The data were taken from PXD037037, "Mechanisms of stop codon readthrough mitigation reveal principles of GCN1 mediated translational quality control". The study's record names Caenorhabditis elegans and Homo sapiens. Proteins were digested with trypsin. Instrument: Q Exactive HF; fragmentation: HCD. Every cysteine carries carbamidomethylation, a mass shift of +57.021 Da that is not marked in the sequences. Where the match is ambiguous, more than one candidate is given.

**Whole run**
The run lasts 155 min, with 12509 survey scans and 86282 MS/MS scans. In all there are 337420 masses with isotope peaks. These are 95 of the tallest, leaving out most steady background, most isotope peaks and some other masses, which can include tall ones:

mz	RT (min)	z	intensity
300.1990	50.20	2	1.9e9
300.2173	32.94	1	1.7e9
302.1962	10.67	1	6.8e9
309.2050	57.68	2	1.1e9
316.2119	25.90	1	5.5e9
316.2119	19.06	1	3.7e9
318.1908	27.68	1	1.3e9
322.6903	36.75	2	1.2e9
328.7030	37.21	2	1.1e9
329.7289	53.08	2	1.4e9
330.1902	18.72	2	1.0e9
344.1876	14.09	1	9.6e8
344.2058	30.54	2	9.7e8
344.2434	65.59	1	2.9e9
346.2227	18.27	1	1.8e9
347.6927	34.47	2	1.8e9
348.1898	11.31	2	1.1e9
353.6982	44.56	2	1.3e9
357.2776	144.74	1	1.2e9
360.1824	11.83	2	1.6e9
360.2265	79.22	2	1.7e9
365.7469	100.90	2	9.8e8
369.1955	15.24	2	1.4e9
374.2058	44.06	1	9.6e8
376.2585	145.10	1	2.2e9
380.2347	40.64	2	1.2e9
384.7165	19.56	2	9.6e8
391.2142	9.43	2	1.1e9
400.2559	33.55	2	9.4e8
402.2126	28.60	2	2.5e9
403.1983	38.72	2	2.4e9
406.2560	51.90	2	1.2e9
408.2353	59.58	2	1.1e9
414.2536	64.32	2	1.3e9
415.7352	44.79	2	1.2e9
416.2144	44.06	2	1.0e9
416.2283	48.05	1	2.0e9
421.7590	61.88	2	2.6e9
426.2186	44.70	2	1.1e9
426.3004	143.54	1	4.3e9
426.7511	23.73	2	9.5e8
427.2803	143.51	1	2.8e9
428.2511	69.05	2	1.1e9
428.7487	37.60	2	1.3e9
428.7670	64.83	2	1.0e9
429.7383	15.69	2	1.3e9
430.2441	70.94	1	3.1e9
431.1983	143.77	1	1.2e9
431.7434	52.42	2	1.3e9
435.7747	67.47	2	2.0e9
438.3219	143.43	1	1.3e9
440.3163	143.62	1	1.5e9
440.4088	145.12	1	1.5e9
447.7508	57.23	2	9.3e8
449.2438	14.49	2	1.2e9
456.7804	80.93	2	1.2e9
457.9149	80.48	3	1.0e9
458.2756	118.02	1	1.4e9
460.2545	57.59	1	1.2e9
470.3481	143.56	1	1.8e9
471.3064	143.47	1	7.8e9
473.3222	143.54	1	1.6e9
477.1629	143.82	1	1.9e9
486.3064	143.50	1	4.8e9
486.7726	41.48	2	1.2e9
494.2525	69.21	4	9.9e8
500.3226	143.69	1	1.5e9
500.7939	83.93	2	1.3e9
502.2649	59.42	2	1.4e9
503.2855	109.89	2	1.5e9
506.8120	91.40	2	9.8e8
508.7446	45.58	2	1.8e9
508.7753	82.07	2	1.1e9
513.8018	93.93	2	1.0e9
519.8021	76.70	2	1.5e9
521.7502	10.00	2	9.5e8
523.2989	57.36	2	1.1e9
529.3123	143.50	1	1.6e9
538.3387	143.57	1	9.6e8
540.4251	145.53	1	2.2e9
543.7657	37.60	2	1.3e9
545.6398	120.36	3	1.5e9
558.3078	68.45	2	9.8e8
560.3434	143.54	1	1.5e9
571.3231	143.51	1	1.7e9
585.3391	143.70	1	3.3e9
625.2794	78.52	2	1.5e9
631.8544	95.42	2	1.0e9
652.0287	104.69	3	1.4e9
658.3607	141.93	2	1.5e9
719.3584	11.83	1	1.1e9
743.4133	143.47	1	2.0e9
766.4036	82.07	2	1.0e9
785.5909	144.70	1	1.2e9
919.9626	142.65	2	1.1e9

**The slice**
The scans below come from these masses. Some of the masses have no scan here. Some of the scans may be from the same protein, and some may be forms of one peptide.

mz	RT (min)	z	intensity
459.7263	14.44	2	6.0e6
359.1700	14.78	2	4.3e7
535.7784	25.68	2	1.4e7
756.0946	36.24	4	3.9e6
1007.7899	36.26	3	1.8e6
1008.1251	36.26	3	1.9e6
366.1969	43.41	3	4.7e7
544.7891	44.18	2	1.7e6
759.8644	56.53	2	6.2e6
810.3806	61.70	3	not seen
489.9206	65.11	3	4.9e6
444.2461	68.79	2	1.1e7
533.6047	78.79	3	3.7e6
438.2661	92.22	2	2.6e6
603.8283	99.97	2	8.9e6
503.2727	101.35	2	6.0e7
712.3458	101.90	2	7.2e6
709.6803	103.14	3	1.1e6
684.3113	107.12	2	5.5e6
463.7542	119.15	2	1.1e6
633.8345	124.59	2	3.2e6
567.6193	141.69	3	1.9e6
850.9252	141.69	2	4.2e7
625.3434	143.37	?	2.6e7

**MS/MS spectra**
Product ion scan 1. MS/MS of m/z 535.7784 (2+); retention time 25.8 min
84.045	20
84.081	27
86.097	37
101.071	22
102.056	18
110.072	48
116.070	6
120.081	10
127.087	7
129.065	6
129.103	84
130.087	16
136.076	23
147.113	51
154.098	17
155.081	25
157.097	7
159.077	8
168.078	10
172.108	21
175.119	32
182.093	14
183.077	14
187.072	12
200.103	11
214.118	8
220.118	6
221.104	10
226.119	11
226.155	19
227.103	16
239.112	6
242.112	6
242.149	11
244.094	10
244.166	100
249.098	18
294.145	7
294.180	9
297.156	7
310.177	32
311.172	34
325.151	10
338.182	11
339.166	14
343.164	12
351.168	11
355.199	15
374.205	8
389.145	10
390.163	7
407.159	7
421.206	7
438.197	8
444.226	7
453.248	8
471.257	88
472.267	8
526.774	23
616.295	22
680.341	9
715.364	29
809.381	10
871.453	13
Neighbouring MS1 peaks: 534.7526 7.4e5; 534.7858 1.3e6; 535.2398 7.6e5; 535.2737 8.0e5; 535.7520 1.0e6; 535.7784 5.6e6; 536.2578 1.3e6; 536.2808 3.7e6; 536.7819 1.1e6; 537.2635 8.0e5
Interpreted peaks: 147.11 [y1+ +K] | 244.17 [y2+ +P] | 616.30 [y5+ +NEE] | 715.36 [y6+ +V] | 871.45 [y8+ +GV] | 200.10 [b2+ +QA] | 129.10 [y1-H2O+] | 130.09 [y1-NH3+] | 226.16 [y2-H2O+] | 355.20 [y3-H2O+] | 182.09 [b2-H2O+] | 183.08 [b2-NH3+] | 239.11 [b3-H2O+] | 338.18 [b4-H2O+] | 339.17 [b4-NH3+] | 680.34 [b7-H2O+] | 809.38 [b8-H2O+] | 101.07 [a1+] | 172.11 [a2+] | 526.77 [p-H2O++] | 325.15 [int. VNE-H2O] | 343.16 [int. VNE] | 84.05 [imm. E-H2O] | 84.08 [imm. K-NH3] | 102.06 [imm. E]
Call: QAGVVNEEPK
Confidence: very high

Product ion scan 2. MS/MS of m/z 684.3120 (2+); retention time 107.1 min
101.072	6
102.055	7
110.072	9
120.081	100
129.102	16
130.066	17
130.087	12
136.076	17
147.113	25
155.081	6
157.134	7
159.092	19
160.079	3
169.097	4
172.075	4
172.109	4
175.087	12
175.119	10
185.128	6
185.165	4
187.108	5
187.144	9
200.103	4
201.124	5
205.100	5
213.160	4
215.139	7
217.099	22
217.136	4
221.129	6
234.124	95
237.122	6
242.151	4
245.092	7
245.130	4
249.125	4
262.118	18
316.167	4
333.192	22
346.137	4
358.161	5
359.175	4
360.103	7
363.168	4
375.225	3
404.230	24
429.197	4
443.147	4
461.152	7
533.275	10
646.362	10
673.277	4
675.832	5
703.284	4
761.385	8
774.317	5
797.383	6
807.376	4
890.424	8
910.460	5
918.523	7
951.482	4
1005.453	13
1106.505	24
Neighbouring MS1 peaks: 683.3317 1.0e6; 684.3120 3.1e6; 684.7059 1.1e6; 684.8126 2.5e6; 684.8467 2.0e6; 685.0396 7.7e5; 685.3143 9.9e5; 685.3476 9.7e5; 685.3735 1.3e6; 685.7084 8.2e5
Interpreted peaks: 147.11 [y1+ +K] | 333.19 [y2+ +W] | 404.23 [y3+ +A] | 533.28 [y4+ +E] | 646.36 [y5+ +L] | 761.39 [y6+ +D] | 890.42 [y7+ +E] | 1005.45 [y8+ +D] | 1106.51 [y9+ +T] | 262.12 [b2+ +NF] | 363.17 [b3+ +T] | 129.10 [y1-H2O+] | 130.09 [y1-NH3+] | 316.17 [y2-NH3+] | 245.09 [b2-NH3+] | 346.14 [b3-NH3+] | 234.12 [a2+] | 221.13 [int. FT-CO] | 249.13 [int. FT] | 358.16 [int. EDL] | 360.10 [int. DED] | 429.20 [int. DLEA] | 461.15 [int. TDED] | 102.06 [imm. E] | 120.08 [imm. F] | 159.09 [imm. W]
Call: NFTDEDLEAWK
Confidence: very high

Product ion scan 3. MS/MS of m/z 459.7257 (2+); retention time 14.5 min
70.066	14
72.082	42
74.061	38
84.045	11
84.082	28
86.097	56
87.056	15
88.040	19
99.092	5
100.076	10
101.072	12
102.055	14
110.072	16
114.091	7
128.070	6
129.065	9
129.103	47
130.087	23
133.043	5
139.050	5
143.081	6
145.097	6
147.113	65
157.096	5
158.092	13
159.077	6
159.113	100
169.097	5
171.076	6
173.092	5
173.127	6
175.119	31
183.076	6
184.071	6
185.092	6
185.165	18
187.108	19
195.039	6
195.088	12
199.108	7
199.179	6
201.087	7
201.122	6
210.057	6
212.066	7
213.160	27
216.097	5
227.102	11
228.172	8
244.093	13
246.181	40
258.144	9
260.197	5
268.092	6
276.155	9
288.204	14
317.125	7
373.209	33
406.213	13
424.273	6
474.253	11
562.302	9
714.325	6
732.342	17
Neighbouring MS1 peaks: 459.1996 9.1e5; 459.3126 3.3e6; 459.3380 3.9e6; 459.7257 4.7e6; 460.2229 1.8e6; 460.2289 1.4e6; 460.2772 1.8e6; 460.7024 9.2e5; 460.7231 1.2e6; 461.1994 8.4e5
Interpreted peaks: 147.11 [y1+ +K] | 276.16 [y2+ +E] | 373.21 [y3+ +P] | 474.25 [y4+ +T] | 732.34 [y6+ +EE] | 187.11 [b2+ +SV] | 129.10 [y1-H2O+] | 130.09 [y1-NH3+] | 258.14 [y2-H2O+] | 714.33 [y6-H2O+] | 169.10 [b2-H2O+] | 159.11 [a2+] | 70.07 [imm. P] | 72.08 [imm. V] | 74.06 [imm. T] | 84.05 [imm. E-H2O] | 84.08 [imm. K-NH3] | 102.06 [imm. E]
Call: SVEETPEK
Confidence: very high

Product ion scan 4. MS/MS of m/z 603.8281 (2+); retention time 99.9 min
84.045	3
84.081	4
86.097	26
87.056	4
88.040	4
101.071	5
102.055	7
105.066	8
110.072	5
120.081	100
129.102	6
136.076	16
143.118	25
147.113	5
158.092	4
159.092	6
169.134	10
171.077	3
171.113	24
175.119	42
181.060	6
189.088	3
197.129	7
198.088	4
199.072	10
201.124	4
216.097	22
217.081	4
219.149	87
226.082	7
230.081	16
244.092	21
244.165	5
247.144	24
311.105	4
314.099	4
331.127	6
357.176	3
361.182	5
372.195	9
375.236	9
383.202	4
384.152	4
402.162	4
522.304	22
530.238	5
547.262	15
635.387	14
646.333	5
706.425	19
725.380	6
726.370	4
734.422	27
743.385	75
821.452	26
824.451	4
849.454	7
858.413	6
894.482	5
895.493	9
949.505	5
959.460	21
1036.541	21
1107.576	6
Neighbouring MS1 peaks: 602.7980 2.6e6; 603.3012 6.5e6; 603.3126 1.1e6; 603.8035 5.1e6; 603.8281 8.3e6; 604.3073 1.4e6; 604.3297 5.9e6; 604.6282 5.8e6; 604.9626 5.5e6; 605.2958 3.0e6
Interpreted peaks: 175.12 [y1+ +R] | 375.24 [y3+ +SI] | 522.30 [y4+ +F] | 635.39 [y5+ +I] | 706.43 [y6+ +A] | 821.45 [y7+ +D] | 949.51 [y8+ +Q] | 1036.54 [y9+ +S] | 1107.58 [y10+ +A] | 171.11 [b2+ +VA] | 158.09 [y1-NH3+] | 143.12 [a2+] | 331.13 [int. SQD] | 402.16 [int. ASQD] | 84.05 [imm. Q-NH3] | 86.10 [imm. L/I] | 88.04 [imm. D] | 101.07 [imm. Q] | 120.08 [imm. F]
Call: VASQDAIFSIR
Confidence: very high

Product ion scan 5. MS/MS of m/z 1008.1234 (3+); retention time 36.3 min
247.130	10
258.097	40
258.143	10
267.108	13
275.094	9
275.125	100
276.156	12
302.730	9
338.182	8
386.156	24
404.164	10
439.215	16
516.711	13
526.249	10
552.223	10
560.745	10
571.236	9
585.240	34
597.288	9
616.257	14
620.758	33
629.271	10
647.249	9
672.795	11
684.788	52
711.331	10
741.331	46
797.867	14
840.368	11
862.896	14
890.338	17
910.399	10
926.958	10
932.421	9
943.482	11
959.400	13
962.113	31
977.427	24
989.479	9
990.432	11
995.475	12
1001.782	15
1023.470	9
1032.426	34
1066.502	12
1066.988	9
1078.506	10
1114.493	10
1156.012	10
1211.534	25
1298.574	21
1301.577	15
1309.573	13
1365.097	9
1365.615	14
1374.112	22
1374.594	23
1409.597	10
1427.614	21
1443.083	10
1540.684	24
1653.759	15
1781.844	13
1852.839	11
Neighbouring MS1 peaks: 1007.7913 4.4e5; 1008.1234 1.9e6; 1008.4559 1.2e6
Interpreted peaks: 276.16 [y2+ +EK] | 439.22 [y3+ +Y] | 526.25 [y4+ +S] | 597.29 [y5+ +A] | 711.33 [y6+ +N] | 840.37 [y7+ +E] | 977.43 [y8+ +H] | 1114.49 [y9+ +H] | 1211.53 [y10+ +P] | 1298.57 [y11+ +S] | 1427.61 [y12+ +E] | 1540.68 [y13+ +I] | 1653.76 [y14+ +I] | 1781.84 [y15+ +Q] | 926.96 [y16++ +A] | 995.48 [y17++ +H] | 1066.50 [y19++ +AA] | 1309.57 [y24++] | 1374.11 [y25++ +E] | 275.13 [b2+ +HH] | 404.16 [b3+ +E] | 647.25 [b5+ +NE] | 890.34 [b8+ +AGD] | 1032.43 [b10+ +AA] | 516.71 [b10++] | 585.24 [b11++ +H] | 620.76 [b12++ +A] | 684.79 [b13++ +Q] | 741.33 [b14++ +I] | 797.87 [b15++ +I] | 1156.01 [b21++] | 258.14 [y2-H2O+] | 1409.60 [y12-H2O+] | 1365.62 [y25-NH3++] | 386.16 [b3-H2O+] | 1365.10 [b25-NH3++] | 247.13 [a2+] | 1001.78 [p-H2O+++] | 267.11 [int. HE]
Call: HHENEAGDAAHAQIIESPHHENASYEK with an M+1 precursor
Confidence: very high

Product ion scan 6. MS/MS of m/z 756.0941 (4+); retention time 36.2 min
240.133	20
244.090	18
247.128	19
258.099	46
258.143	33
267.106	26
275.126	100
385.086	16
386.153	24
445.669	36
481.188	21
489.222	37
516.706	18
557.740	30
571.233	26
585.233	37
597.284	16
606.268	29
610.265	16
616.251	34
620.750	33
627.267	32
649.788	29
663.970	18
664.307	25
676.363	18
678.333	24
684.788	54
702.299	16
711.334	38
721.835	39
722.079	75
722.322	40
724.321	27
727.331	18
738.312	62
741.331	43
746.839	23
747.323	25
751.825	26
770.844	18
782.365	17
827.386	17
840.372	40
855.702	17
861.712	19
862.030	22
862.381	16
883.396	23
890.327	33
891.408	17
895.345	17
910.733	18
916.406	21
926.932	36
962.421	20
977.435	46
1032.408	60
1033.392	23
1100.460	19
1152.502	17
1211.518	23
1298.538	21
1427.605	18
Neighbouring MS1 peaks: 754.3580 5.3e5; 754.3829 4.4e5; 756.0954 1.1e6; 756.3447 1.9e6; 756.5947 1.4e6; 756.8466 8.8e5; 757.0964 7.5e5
Interpreted peaks: 597.28 [y5+] | 711.33 [y6+ +N] | 840.37 [y7+ +E] | 977.44 [y8+ +H] | 489.22 [y8++] | 557.74 [y9++ +H] | 1211.52 [y10+ +P] | 606.27 [y10++] | 649.79 [y11++ +S] | 1427.61 [y12+ +E] | 770.84 [y13++ +I] | 827.39 [y14++ +I] | 891.41 [y15++ +Q] | 926.93 [y16++ +A] | 663.97 [y17+++ +H] | 916.41 [y25+++] | 275.13 [b2+ +HH] | 890.33 [b8+] | 445.67 [b8++] | 481.19 [b9++ +A] | 1032.41 [b10+ +A] | 516.71 [b10++] | 585.23 [b11++ +H] | 620.75 [b12++ +A] | 684.79 [b13++ +Q] | 741.33 [b14++ +I] | 862.38 [b16++ +IE] | 861.71 [b24+++] | 258.14 [y2-H2O+] | 386.15 [b3-H2O+] | 247.13 [a2+] | 751.83 [p-NH3++++] | 244.09 [int. EN] | 267.11 [int. HE] | 664.31 [y17+++ isotope]
Call: HHENEAGDAAHAQIIESPHHENASYEK
Confidence: very high

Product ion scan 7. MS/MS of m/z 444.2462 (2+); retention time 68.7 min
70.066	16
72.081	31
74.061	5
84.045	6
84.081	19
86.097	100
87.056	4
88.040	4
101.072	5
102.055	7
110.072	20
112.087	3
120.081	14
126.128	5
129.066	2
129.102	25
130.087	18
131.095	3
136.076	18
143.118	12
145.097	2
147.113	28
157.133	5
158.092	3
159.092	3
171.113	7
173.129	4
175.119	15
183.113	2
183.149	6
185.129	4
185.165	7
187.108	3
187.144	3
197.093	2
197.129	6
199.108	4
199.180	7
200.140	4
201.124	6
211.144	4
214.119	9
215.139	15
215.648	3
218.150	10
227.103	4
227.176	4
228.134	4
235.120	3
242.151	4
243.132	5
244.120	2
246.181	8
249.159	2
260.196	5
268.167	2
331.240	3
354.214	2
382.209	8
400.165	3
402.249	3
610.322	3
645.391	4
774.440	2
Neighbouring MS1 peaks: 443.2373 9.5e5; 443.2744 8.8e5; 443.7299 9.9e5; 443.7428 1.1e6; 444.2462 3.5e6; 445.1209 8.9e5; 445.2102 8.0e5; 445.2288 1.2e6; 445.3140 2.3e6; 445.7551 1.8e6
Interpreted peaks: 147.11 [y1+ +K] | 246.18 [y2+ +V] | 129.10 [y1-H2O+] | 130.09 [y1-NH3+] | 74.06 [a1+] | 70.07 [imm. P] | 72.08 [imm. V] | 84.08 [imm. K-NH3] | 88.04 [imm. D]
Call: TDPVTGAVK
Confidence: very low

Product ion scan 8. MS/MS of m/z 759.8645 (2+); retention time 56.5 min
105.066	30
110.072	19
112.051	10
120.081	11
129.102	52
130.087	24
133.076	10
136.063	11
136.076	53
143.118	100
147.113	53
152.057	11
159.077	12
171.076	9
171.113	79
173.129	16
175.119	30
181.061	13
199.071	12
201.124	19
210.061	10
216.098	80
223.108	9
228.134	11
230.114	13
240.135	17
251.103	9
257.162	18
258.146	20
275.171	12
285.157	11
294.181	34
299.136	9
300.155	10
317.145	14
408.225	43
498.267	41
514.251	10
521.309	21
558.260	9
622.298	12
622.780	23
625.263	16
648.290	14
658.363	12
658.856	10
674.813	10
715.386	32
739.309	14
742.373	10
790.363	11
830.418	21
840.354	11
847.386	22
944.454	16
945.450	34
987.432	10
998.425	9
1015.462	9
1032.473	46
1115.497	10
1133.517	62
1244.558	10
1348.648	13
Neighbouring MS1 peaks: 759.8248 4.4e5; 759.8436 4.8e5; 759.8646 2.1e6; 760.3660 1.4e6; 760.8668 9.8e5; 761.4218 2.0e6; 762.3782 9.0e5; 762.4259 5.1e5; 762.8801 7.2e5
Interpreted peaks: none
Call: no peptide assigned

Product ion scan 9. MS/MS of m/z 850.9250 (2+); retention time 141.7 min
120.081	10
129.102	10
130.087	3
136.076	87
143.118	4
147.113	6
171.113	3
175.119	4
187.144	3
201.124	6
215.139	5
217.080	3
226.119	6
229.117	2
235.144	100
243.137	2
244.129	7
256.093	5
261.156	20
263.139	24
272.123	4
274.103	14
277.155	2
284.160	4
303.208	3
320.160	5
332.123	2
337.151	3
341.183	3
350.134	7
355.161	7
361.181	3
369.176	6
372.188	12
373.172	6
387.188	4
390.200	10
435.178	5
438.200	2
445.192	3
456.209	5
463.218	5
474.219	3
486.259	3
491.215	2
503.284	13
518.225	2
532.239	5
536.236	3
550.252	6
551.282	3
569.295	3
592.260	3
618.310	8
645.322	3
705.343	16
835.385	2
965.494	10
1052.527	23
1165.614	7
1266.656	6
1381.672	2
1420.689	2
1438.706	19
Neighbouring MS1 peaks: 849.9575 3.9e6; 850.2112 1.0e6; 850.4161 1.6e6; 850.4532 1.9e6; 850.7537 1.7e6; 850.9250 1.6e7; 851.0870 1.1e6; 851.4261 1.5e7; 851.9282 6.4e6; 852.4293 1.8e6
Interpreted peaks: 147.11 [y1+ +K] | 261.16 [y2+ +N] | 390.20 [y3+ +E] | 503.28 [y4+ +I] | 618.31 [y5+ +D] | 705.34 [y6+ +S] | 965.49 [y8+ +IF] | 1052.53 [y9+ +S] | 1165.61 [y10+ +L] | 1266.66 [y11+ +T] | 1438.71 [y13+ +GD] | 263.14 [b2+ +YV] | 320.16 [b3+ +G] | 536.24 [b5+ +DT] | 129.10 [y1-H2O+] | 130.09 [y1-NH3+] | 244.13 [y2-NH3+] | 372.19 [y3-H2O+] | 373.17 [y3-NH3+] | 486.26 [y4-NH3+] | 835.39 [y7-NH3+] | 1420.69 [y13-H2O+] | 518.23 [b5-H2O+] | 235.14 [a2+] | 187.14 [int. TL-CO] | 201.12 [int. LS] | 215.14 [int. TL] | 217.08 [int. DT] | 229.12 [int. DI] | 256.09 [int. GDT-H2O] | 272.12 [int. VGD] | 274.10 [int. GDT] | 332.12 [int. FSD-H2O] | 350.13 [int. FSD] | 387.19 [int. GDTL] | 445.19 [int. SDIE] | 463.22 [int. IFSD] | 120.08 [imm. F] | 136.08 [imm. Y]
Call: YVGDTLSIFSDIENK
Confidence: very high

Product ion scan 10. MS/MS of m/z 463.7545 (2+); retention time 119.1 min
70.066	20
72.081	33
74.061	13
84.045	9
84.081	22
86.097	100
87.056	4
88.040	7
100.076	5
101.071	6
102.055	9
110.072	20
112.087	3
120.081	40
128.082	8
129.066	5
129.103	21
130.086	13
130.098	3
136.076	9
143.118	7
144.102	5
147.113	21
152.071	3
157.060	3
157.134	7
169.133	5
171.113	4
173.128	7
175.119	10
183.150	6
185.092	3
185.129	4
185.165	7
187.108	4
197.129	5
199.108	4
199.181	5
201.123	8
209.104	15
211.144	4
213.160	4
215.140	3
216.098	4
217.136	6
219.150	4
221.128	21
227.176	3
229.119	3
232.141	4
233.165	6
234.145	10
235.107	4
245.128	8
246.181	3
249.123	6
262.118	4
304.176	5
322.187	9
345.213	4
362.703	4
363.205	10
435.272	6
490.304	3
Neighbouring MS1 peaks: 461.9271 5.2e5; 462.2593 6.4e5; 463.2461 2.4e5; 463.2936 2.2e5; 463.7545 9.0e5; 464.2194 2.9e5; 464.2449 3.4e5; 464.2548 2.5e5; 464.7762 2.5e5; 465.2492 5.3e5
Interpreted peaks: none
Call: unknown

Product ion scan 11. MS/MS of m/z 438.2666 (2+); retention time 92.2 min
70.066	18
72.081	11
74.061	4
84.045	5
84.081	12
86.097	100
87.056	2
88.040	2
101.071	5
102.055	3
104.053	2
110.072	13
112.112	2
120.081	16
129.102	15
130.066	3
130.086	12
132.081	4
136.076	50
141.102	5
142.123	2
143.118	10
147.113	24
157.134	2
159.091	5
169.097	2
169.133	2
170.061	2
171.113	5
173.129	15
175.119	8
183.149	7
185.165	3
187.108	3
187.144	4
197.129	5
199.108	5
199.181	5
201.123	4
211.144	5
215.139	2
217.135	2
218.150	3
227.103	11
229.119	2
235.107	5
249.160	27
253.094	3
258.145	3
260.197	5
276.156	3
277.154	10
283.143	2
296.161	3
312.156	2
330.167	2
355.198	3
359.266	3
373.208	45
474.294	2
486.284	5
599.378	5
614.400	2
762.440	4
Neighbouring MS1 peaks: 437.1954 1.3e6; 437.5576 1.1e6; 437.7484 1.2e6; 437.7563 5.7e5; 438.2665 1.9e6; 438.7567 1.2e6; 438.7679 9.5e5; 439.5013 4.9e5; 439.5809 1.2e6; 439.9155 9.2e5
Interpreted peaks: 147.11 [y1+ +K] | 276.16 [y2+ +E] | 373.21 [y3+ +P] | 599.38 [y5+ +LL] | 762.44 [y6+ +Y] | 277.15 [b2+ +LY] | 129.10 [y1-H2O+] | 130.09 [y1-NH3+] | 258.15 [y2-H2O+] | 355.20 [y3-H2O+] | 249.16 [a2+] | 183.15 [int. LP-CO] | 199.11 [int. PE-CO] | 211.14 [int. LP] | 227.10 [int. PE] | 70.07 [imm. P] | 84.05 [imm. E-H2O] | 84.08 [imm. K-NH3] | 86.10 [imm. L/I] | 102.06 [imm. E] | 136.08 [imm. Y]
Call: LYLLPEK
Confidence: very high

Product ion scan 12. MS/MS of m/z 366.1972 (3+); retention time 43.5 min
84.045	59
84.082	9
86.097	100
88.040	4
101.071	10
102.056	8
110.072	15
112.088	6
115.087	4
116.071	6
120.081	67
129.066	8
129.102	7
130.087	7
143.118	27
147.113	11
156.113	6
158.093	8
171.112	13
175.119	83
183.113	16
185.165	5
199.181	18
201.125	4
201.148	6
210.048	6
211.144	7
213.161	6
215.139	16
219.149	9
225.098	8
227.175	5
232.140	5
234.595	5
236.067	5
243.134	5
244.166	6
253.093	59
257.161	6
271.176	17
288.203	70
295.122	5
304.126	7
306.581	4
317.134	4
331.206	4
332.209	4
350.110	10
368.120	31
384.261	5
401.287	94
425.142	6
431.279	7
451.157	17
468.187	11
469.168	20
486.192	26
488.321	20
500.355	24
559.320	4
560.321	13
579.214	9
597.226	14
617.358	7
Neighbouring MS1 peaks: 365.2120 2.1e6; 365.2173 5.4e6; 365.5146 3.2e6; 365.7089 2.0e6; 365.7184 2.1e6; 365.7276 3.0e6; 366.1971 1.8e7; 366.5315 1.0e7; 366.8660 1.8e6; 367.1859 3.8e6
Interpreted peaks: 175.12 [y1+ +R] | 288.20 [y2+ +I] | 401.29 [y3+ +L] | 201.15 [y3++] | 500.36 [y4+ +V] | 253.09 [b2+ +DH] | 368.12 [b3+ +D] | 469.17 [b4+ +T] | 597.23 [b5+ +Q] | 158.09 [y1-NH3+] | 271.18 [y2-NH3+] | 384.26 [y3-NH3+] | 350.11 [b3-H2O+] | 451.16 [b4-H2O+] | 579.21 [b5-H2O+] | 88.04 [a1+] | 225.10 [a2+] | 185.17 [int. VL-CO] | 199.18 [int. LI-CO] | 213.16 [int. VL] | 227.18 [int. LI] | 84.05 [imm. Q-NH3] | 86.10 [imm. L/I] | 101.07 [imm. Q] | 110.07 [imm. H] | 112.09 [imm. R-NH3]
Call: DHDTQVLIR
Confidence: very high

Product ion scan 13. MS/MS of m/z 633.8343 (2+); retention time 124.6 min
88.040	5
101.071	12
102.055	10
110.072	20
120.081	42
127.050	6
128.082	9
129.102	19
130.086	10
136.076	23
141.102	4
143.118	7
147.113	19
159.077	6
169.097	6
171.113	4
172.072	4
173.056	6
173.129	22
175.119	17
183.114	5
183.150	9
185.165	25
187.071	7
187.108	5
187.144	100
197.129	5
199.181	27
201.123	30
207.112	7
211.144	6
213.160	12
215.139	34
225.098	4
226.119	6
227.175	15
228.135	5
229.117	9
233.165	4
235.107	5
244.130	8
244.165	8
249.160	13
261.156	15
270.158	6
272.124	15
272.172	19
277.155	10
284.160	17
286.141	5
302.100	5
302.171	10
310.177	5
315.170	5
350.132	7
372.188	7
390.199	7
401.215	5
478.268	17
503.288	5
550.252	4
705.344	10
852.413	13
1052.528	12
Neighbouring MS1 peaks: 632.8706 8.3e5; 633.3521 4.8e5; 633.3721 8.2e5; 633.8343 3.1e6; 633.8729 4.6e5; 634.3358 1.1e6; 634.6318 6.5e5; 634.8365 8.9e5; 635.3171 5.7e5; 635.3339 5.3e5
Against scan 9, the neutral mass is about 434.18 Da lighter. Shared peaks include that scan's y1+, y2+, y3+, y4+, y6+ and y9+.
Interpreted peaks: 147.11 [y1+ +K] | 261.16 [y2+ +N] | 390.20 [y3+ +E] | 503.29 [y4+ +I] | 705.34 [y6+ +SD] | 852.41 [y7+ +F] | 1052.53 [y9+ +SI] | 215.14 [b2+ +TL] | 302.17 [b3+ +S] | 129.10 [y1-H2O+] | 130.09 [y1-NH3+] | 244.13 [y2-NH3+] | 372.19 [y3-H2O+] | 197.13 [b2-H2O+] | 284.16 [b3-H2O+] | 187.14 [a2+] | 350.13 [int. FSD] | 88.04 [imm. D] | 102.06 [imm. E] | 120.08 [imm. F]
Call: TLSIFSDIENK
Confidence: very high

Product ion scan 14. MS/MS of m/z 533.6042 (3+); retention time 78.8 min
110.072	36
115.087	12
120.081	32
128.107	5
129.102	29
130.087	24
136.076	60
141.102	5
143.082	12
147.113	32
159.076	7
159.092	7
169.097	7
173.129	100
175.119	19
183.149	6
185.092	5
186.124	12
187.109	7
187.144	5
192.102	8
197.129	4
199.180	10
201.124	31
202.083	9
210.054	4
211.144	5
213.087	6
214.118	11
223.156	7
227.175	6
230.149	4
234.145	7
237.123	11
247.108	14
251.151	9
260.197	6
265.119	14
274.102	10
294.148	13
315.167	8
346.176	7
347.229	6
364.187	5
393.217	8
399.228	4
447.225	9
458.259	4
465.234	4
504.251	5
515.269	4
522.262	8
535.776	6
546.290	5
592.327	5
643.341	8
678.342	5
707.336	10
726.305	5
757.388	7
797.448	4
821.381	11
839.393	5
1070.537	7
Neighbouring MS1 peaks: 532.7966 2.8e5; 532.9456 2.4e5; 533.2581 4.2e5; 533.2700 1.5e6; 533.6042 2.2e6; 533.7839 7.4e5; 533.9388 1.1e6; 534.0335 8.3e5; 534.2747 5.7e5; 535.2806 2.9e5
Interpreted peaks: 147.11 [y1+ +K] | 260.20 [y2+ +L] | 347.23 [y3+ +S] | 797.45 [y7+] | 399.23 [y7++] | 1070.54 [y10+ +SDA] | 535.78 [y10++] | 592.33 [y11++ +L] | 678.34 [y13++ +GD] | 143.08 [b2+ +AA] | 129.10 [y1-H2O+] | 130.09 [y1-NH3+] | 115.09 [a2+] | 274.10 [int. TGD] | 110.07 [imm. H]
Call: AATGDLSDAHDVVSLK
Confidence: high
Looks chimeric with: SLYTVNVNGQEVM(ox)K [z=3] - 201.12 [b2+] | 294.15 [y2+] | 364.19 [b3+] | 393.22 [y3+] | 465.23 [b4+] | 522.26 [y4+] | 707.34 [y6+] | 821.38 [y7+]

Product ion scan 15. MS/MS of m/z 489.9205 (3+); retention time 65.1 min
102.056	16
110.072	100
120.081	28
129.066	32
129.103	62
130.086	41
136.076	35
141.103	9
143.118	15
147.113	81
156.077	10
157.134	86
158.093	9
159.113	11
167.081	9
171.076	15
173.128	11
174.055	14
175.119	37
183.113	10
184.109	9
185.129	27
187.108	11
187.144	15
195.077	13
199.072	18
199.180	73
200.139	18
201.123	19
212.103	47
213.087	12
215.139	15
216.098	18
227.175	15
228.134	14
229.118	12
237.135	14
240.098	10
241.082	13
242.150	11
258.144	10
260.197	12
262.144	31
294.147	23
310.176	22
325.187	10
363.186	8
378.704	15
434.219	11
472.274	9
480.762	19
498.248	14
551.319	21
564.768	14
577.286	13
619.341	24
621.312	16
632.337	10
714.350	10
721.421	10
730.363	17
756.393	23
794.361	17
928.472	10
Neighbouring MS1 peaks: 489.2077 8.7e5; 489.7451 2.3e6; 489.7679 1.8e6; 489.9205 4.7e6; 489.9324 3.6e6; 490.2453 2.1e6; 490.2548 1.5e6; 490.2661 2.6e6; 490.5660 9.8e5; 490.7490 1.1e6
Interpreted peaks: 147.11 [y1+ +K] | 262.14 [y2+ +D] | 363.19 [y3+ +T] | 577.29 [y5+ +DV] | 714.35 [y6+ +H] | 928.47 [y8+ +TL] | 216.10 [b2+ +TN] | 129.10 [y1-H2O+] | 130.09 [y1-NH3+] | 199.07 [b2-NH3+] | 325.19 [int. PNL] | 110.07 [imm. H]
Call: TNPNLTLHDVTDK
Confidence: very high

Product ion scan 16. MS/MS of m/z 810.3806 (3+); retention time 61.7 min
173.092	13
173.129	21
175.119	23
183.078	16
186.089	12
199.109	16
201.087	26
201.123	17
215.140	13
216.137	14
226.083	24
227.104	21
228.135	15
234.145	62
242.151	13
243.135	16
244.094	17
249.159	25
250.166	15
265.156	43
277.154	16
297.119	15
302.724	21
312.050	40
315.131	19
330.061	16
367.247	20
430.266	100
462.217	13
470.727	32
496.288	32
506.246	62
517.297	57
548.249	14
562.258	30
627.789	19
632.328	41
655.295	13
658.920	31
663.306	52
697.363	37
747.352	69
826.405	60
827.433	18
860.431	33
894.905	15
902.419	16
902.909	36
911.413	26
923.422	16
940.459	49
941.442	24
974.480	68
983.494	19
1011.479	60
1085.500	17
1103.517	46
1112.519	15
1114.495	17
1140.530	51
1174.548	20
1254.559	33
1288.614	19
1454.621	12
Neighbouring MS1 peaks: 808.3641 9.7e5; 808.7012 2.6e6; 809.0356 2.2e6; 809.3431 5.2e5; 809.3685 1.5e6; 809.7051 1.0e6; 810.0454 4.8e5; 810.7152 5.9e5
Interpreted peaks: 234.15 [y2+ +SK] | 430.27 [y4+ +PV] | 517.30 [y5+ +S] | 632.33 [y6+ +D] | 747.35 [y7+ +D] | 860.43 [y8+ +L] | 974.48 [y9+ +N] | 1103.52 [y10+ +E] | 1174.55 [y11+ +A] | 1288.61 [y12+ +N] | 367.25 [b3+ +RPL] | 496.29 [b4+ +E] | 697.36 [b6+ +SN] | 826.41 [b7+ +E] | 940.46 [b8+ +N] | 470.73 [b8++] | 1011.48 [b9+ +A] | 506.25 [b9++] | 1140.53 [b10+ +E] | 1254.56 [b11+ +N] | 627.79 [b11++] | 663.31 [b12++ +A] | 216.14 [y2-H2O+] | 1085.50 [y10-H2O+] | 175.12 [b3-H2O++] | 462.22 [b8-NH3++] | 562.26 [b10-NH3++] | 983.49 [a9+] | 173.09 [int. AE-CO] | 183.08 [int. AE-H2O] | 186.09 [int. NA] | 201.09 [int. AE] | 215.14 [int. LE-CO] | 226.08 [int. NE-H2O] | 228.14 [int. NL] | 243.14 [int. LE] | 244.09 [int. NE] | 297.12 [int. ENA-H2O] | 315.13 [int. ENA]
Call: RPLESNENAENAENLDDSPVSK with an M+1 precursor
Confidence: very high

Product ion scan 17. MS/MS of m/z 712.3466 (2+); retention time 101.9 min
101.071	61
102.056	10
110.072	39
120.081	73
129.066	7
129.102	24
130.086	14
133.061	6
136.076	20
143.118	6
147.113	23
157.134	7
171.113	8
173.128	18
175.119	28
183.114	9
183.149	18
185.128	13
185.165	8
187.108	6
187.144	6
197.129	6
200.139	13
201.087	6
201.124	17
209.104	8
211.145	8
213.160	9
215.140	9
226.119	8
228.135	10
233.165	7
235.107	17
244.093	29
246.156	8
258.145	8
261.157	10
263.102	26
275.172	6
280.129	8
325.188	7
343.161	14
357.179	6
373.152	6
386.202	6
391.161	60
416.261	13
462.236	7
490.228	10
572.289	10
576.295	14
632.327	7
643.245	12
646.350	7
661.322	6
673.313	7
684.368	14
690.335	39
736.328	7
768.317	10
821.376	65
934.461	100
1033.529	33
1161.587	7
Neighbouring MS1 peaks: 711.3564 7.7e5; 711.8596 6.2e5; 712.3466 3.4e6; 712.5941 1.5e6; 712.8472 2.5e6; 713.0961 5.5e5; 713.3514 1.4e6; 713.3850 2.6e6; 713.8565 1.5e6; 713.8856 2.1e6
Interpreted peaks: 175.12 [y1+ +R] | 246.16 [y2+ +A] | 416.26 [y4+ +GL] | 576.30 [y5+ +C] | 690.34 [y6+ +N] | 821.38 [y7+ +M] | 934.46 [y8+ +L] | 1033.53 [y9+ +V] | 1161.59 [y10+ +Q] | 263.10 [b2+ +FD] | 391.16 [b3+ +Q] | 490.23 [b4+ +V] | 673.31 [y6-NH3+] | 373.15 [b3-H2O+] | 235.11 [a2+] | 462.24 [a4+] | 143.12 [int. GL-CO] | 157.13 [int. LA-CO] | 171.11 [int. GL] | 185.13 [int. LA] | 185.17 [int. VL-CO] | 200.14 [int. QV-CO] | 213.16 [int. VL] | 228.14 [int. QV] | 244.09 [int. DQ] | 343.16 [int. DQV] | 101.07 [imm. Q] | 120.08 [imm. F]
Call: FDQVLMNCGLAR
Confidence: very high

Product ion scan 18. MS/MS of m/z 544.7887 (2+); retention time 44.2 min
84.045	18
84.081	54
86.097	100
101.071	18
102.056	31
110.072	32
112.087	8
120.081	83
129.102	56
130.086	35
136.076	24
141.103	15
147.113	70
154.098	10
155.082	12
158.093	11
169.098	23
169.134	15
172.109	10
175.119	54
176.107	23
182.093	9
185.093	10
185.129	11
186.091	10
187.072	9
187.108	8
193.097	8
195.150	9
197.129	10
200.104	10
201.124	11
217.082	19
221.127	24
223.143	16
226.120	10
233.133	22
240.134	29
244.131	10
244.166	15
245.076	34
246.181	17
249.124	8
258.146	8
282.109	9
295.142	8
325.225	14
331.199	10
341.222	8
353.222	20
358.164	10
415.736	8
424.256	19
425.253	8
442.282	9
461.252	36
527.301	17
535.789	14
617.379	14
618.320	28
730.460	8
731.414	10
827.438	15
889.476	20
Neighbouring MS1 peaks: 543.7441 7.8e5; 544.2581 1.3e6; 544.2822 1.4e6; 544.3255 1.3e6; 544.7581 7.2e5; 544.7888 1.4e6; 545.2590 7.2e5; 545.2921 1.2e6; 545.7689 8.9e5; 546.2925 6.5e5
Interpreted peaks: 175.12 [y1+ +R] | 618.32 [y5+] | 731.41 [y6+ +I] | 889.48 [y8+ +SA] | 200.10 [b2+ +QA] | 158.09 [y1-NH3+] | 182.09 [b2-H2O+] | 101.07 [a1+] | 172.11 [a2+] | 535.79 [p-H2O++] | 84.05 [imm. E-H2O] | 86.10 [imm. L/I] | 102.06 [imm. E] | 112.09 [imm. R-NH3]
Call: QASAISENLR
Confidence: low

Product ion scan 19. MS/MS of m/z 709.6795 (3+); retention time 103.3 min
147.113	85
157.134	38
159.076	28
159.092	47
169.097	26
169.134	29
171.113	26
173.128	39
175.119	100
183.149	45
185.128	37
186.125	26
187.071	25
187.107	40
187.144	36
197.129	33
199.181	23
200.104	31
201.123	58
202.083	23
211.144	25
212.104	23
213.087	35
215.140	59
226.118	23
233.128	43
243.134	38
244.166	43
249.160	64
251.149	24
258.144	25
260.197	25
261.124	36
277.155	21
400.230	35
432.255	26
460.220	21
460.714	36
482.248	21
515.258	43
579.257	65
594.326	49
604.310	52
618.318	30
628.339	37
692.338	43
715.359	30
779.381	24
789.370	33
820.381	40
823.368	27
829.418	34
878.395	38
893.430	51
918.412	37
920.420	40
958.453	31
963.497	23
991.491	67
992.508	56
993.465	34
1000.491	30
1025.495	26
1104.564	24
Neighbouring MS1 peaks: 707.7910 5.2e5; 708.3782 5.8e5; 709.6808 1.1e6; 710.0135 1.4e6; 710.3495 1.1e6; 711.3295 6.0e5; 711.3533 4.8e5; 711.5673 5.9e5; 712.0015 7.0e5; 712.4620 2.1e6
Interpreted peaks: 175.12 [y1+ +R] | 579.26 [y5+] | 692.34 [y6+ +I] | 779.38 [y7+ +S] | 893.43 [y8+ +N] | 277.16 [b2+ +IY] | 878.40 [b7+] | 991.49 [b8+ +L] | 1104.56 [b9+ +L] | 400.23 [y4-CH4SO+] | 515.26 [y5-CH4SO+] | 628.34 [y6-CH4SO+] | 829.42 [y8-CH4SO+] | 249.16 [a2+] | 963.50 [a8+]
Call: IYDDRQSLLENSIDM(ox)AAR with an M+1 precursor
Confidence: very high

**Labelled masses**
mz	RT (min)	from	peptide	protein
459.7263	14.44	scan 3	SVEETPEK	akap-1
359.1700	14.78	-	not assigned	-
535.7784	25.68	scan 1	QAGVVNEEPK	akap-1
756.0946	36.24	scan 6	HHENEAGDAAHAQIIESPHHENASYEK	akap-1
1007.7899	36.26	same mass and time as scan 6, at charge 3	HHENEAGDAAHAQIIESPHHENASYEK	akap-1
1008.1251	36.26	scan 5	HHENEAGDAAHAQIIESPHHENASYEK with an M+1 precursor	akap-1
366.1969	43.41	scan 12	DHDTQVLIR	ile-2
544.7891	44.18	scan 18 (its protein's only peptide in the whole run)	QASAISENLR (uncertain)	mals-1, if the peptide is right (rests on one peptide)
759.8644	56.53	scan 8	not assigned	-
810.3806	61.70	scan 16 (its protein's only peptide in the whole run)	RPLESNENAENAENLDDSPVSK with an M+1 precursor	zfr-1 (rests on one peptide)
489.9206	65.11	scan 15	TNPNLTLHDVTDK	strl-1
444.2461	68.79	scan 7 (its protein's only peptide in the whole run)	TDPVTGAVK (only a guess)	NALCN, if the peptide is right (rests on one peptide)
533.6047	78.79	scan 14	AATGDLSDAHDVVSLK	ile-2
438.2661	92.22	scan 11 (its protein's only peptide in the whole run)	LYLLPEK	snt-1 (rests on one peptide)
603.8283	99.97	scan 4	VASQDAIFSIR	Delta(3,5)-Delta(2,4)-dienoyl-CoA isomerase, mitochondrial (Q9TYL2)
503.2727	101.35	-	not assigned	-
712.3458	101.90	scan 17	FDQVLMNCGLAR	akap-1
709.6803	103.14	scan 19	IYDDRQSLLENSIDM(ox)AAR with an M+1 precursor	Delta(3,5)-Delta(2,4)-dienoyl-CoA isomerase, mitochondrial (Q9TYL2)
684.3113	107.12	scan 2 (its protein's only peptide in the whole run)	NFTDEDLEAWK	ceeh-1 (rests on one peptide)
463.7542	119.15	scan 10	not assigned	-
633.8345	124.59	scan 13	TLSIFSDIENK	ile-2
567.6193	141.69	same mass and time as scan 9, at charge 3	YVGDTLSIFSDIENK	ile-2
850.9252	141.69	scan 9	YVGDTLSIFSDIENK	ile-2
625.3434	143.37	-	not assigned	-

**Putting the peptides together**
- Scans 1, 3, 5, 6 and 17: 4 peptides of KH domain-containing protein akap-1 (akap-1, Q09285). These scans cover residues 278-287, 446-453, 462-488 and 818-829 of its 867 residues.
- Scans 4 and 19: 2 peptides of Delta(3,5)-Delta(2,4)-dienoyl-CoA isomerase, mitochondrial (CELE_Y25C1A.13, Q9TYL2). These scans cover residues 158-168 and 218-235 of its 297 residues.
- Scans 9, 12, 13 and 14: 4 peptides of L-type lectin-like domain-containing protein (ile-2, Q22170). These scans cover residues 204-227 and 251-266 of its 347 residues.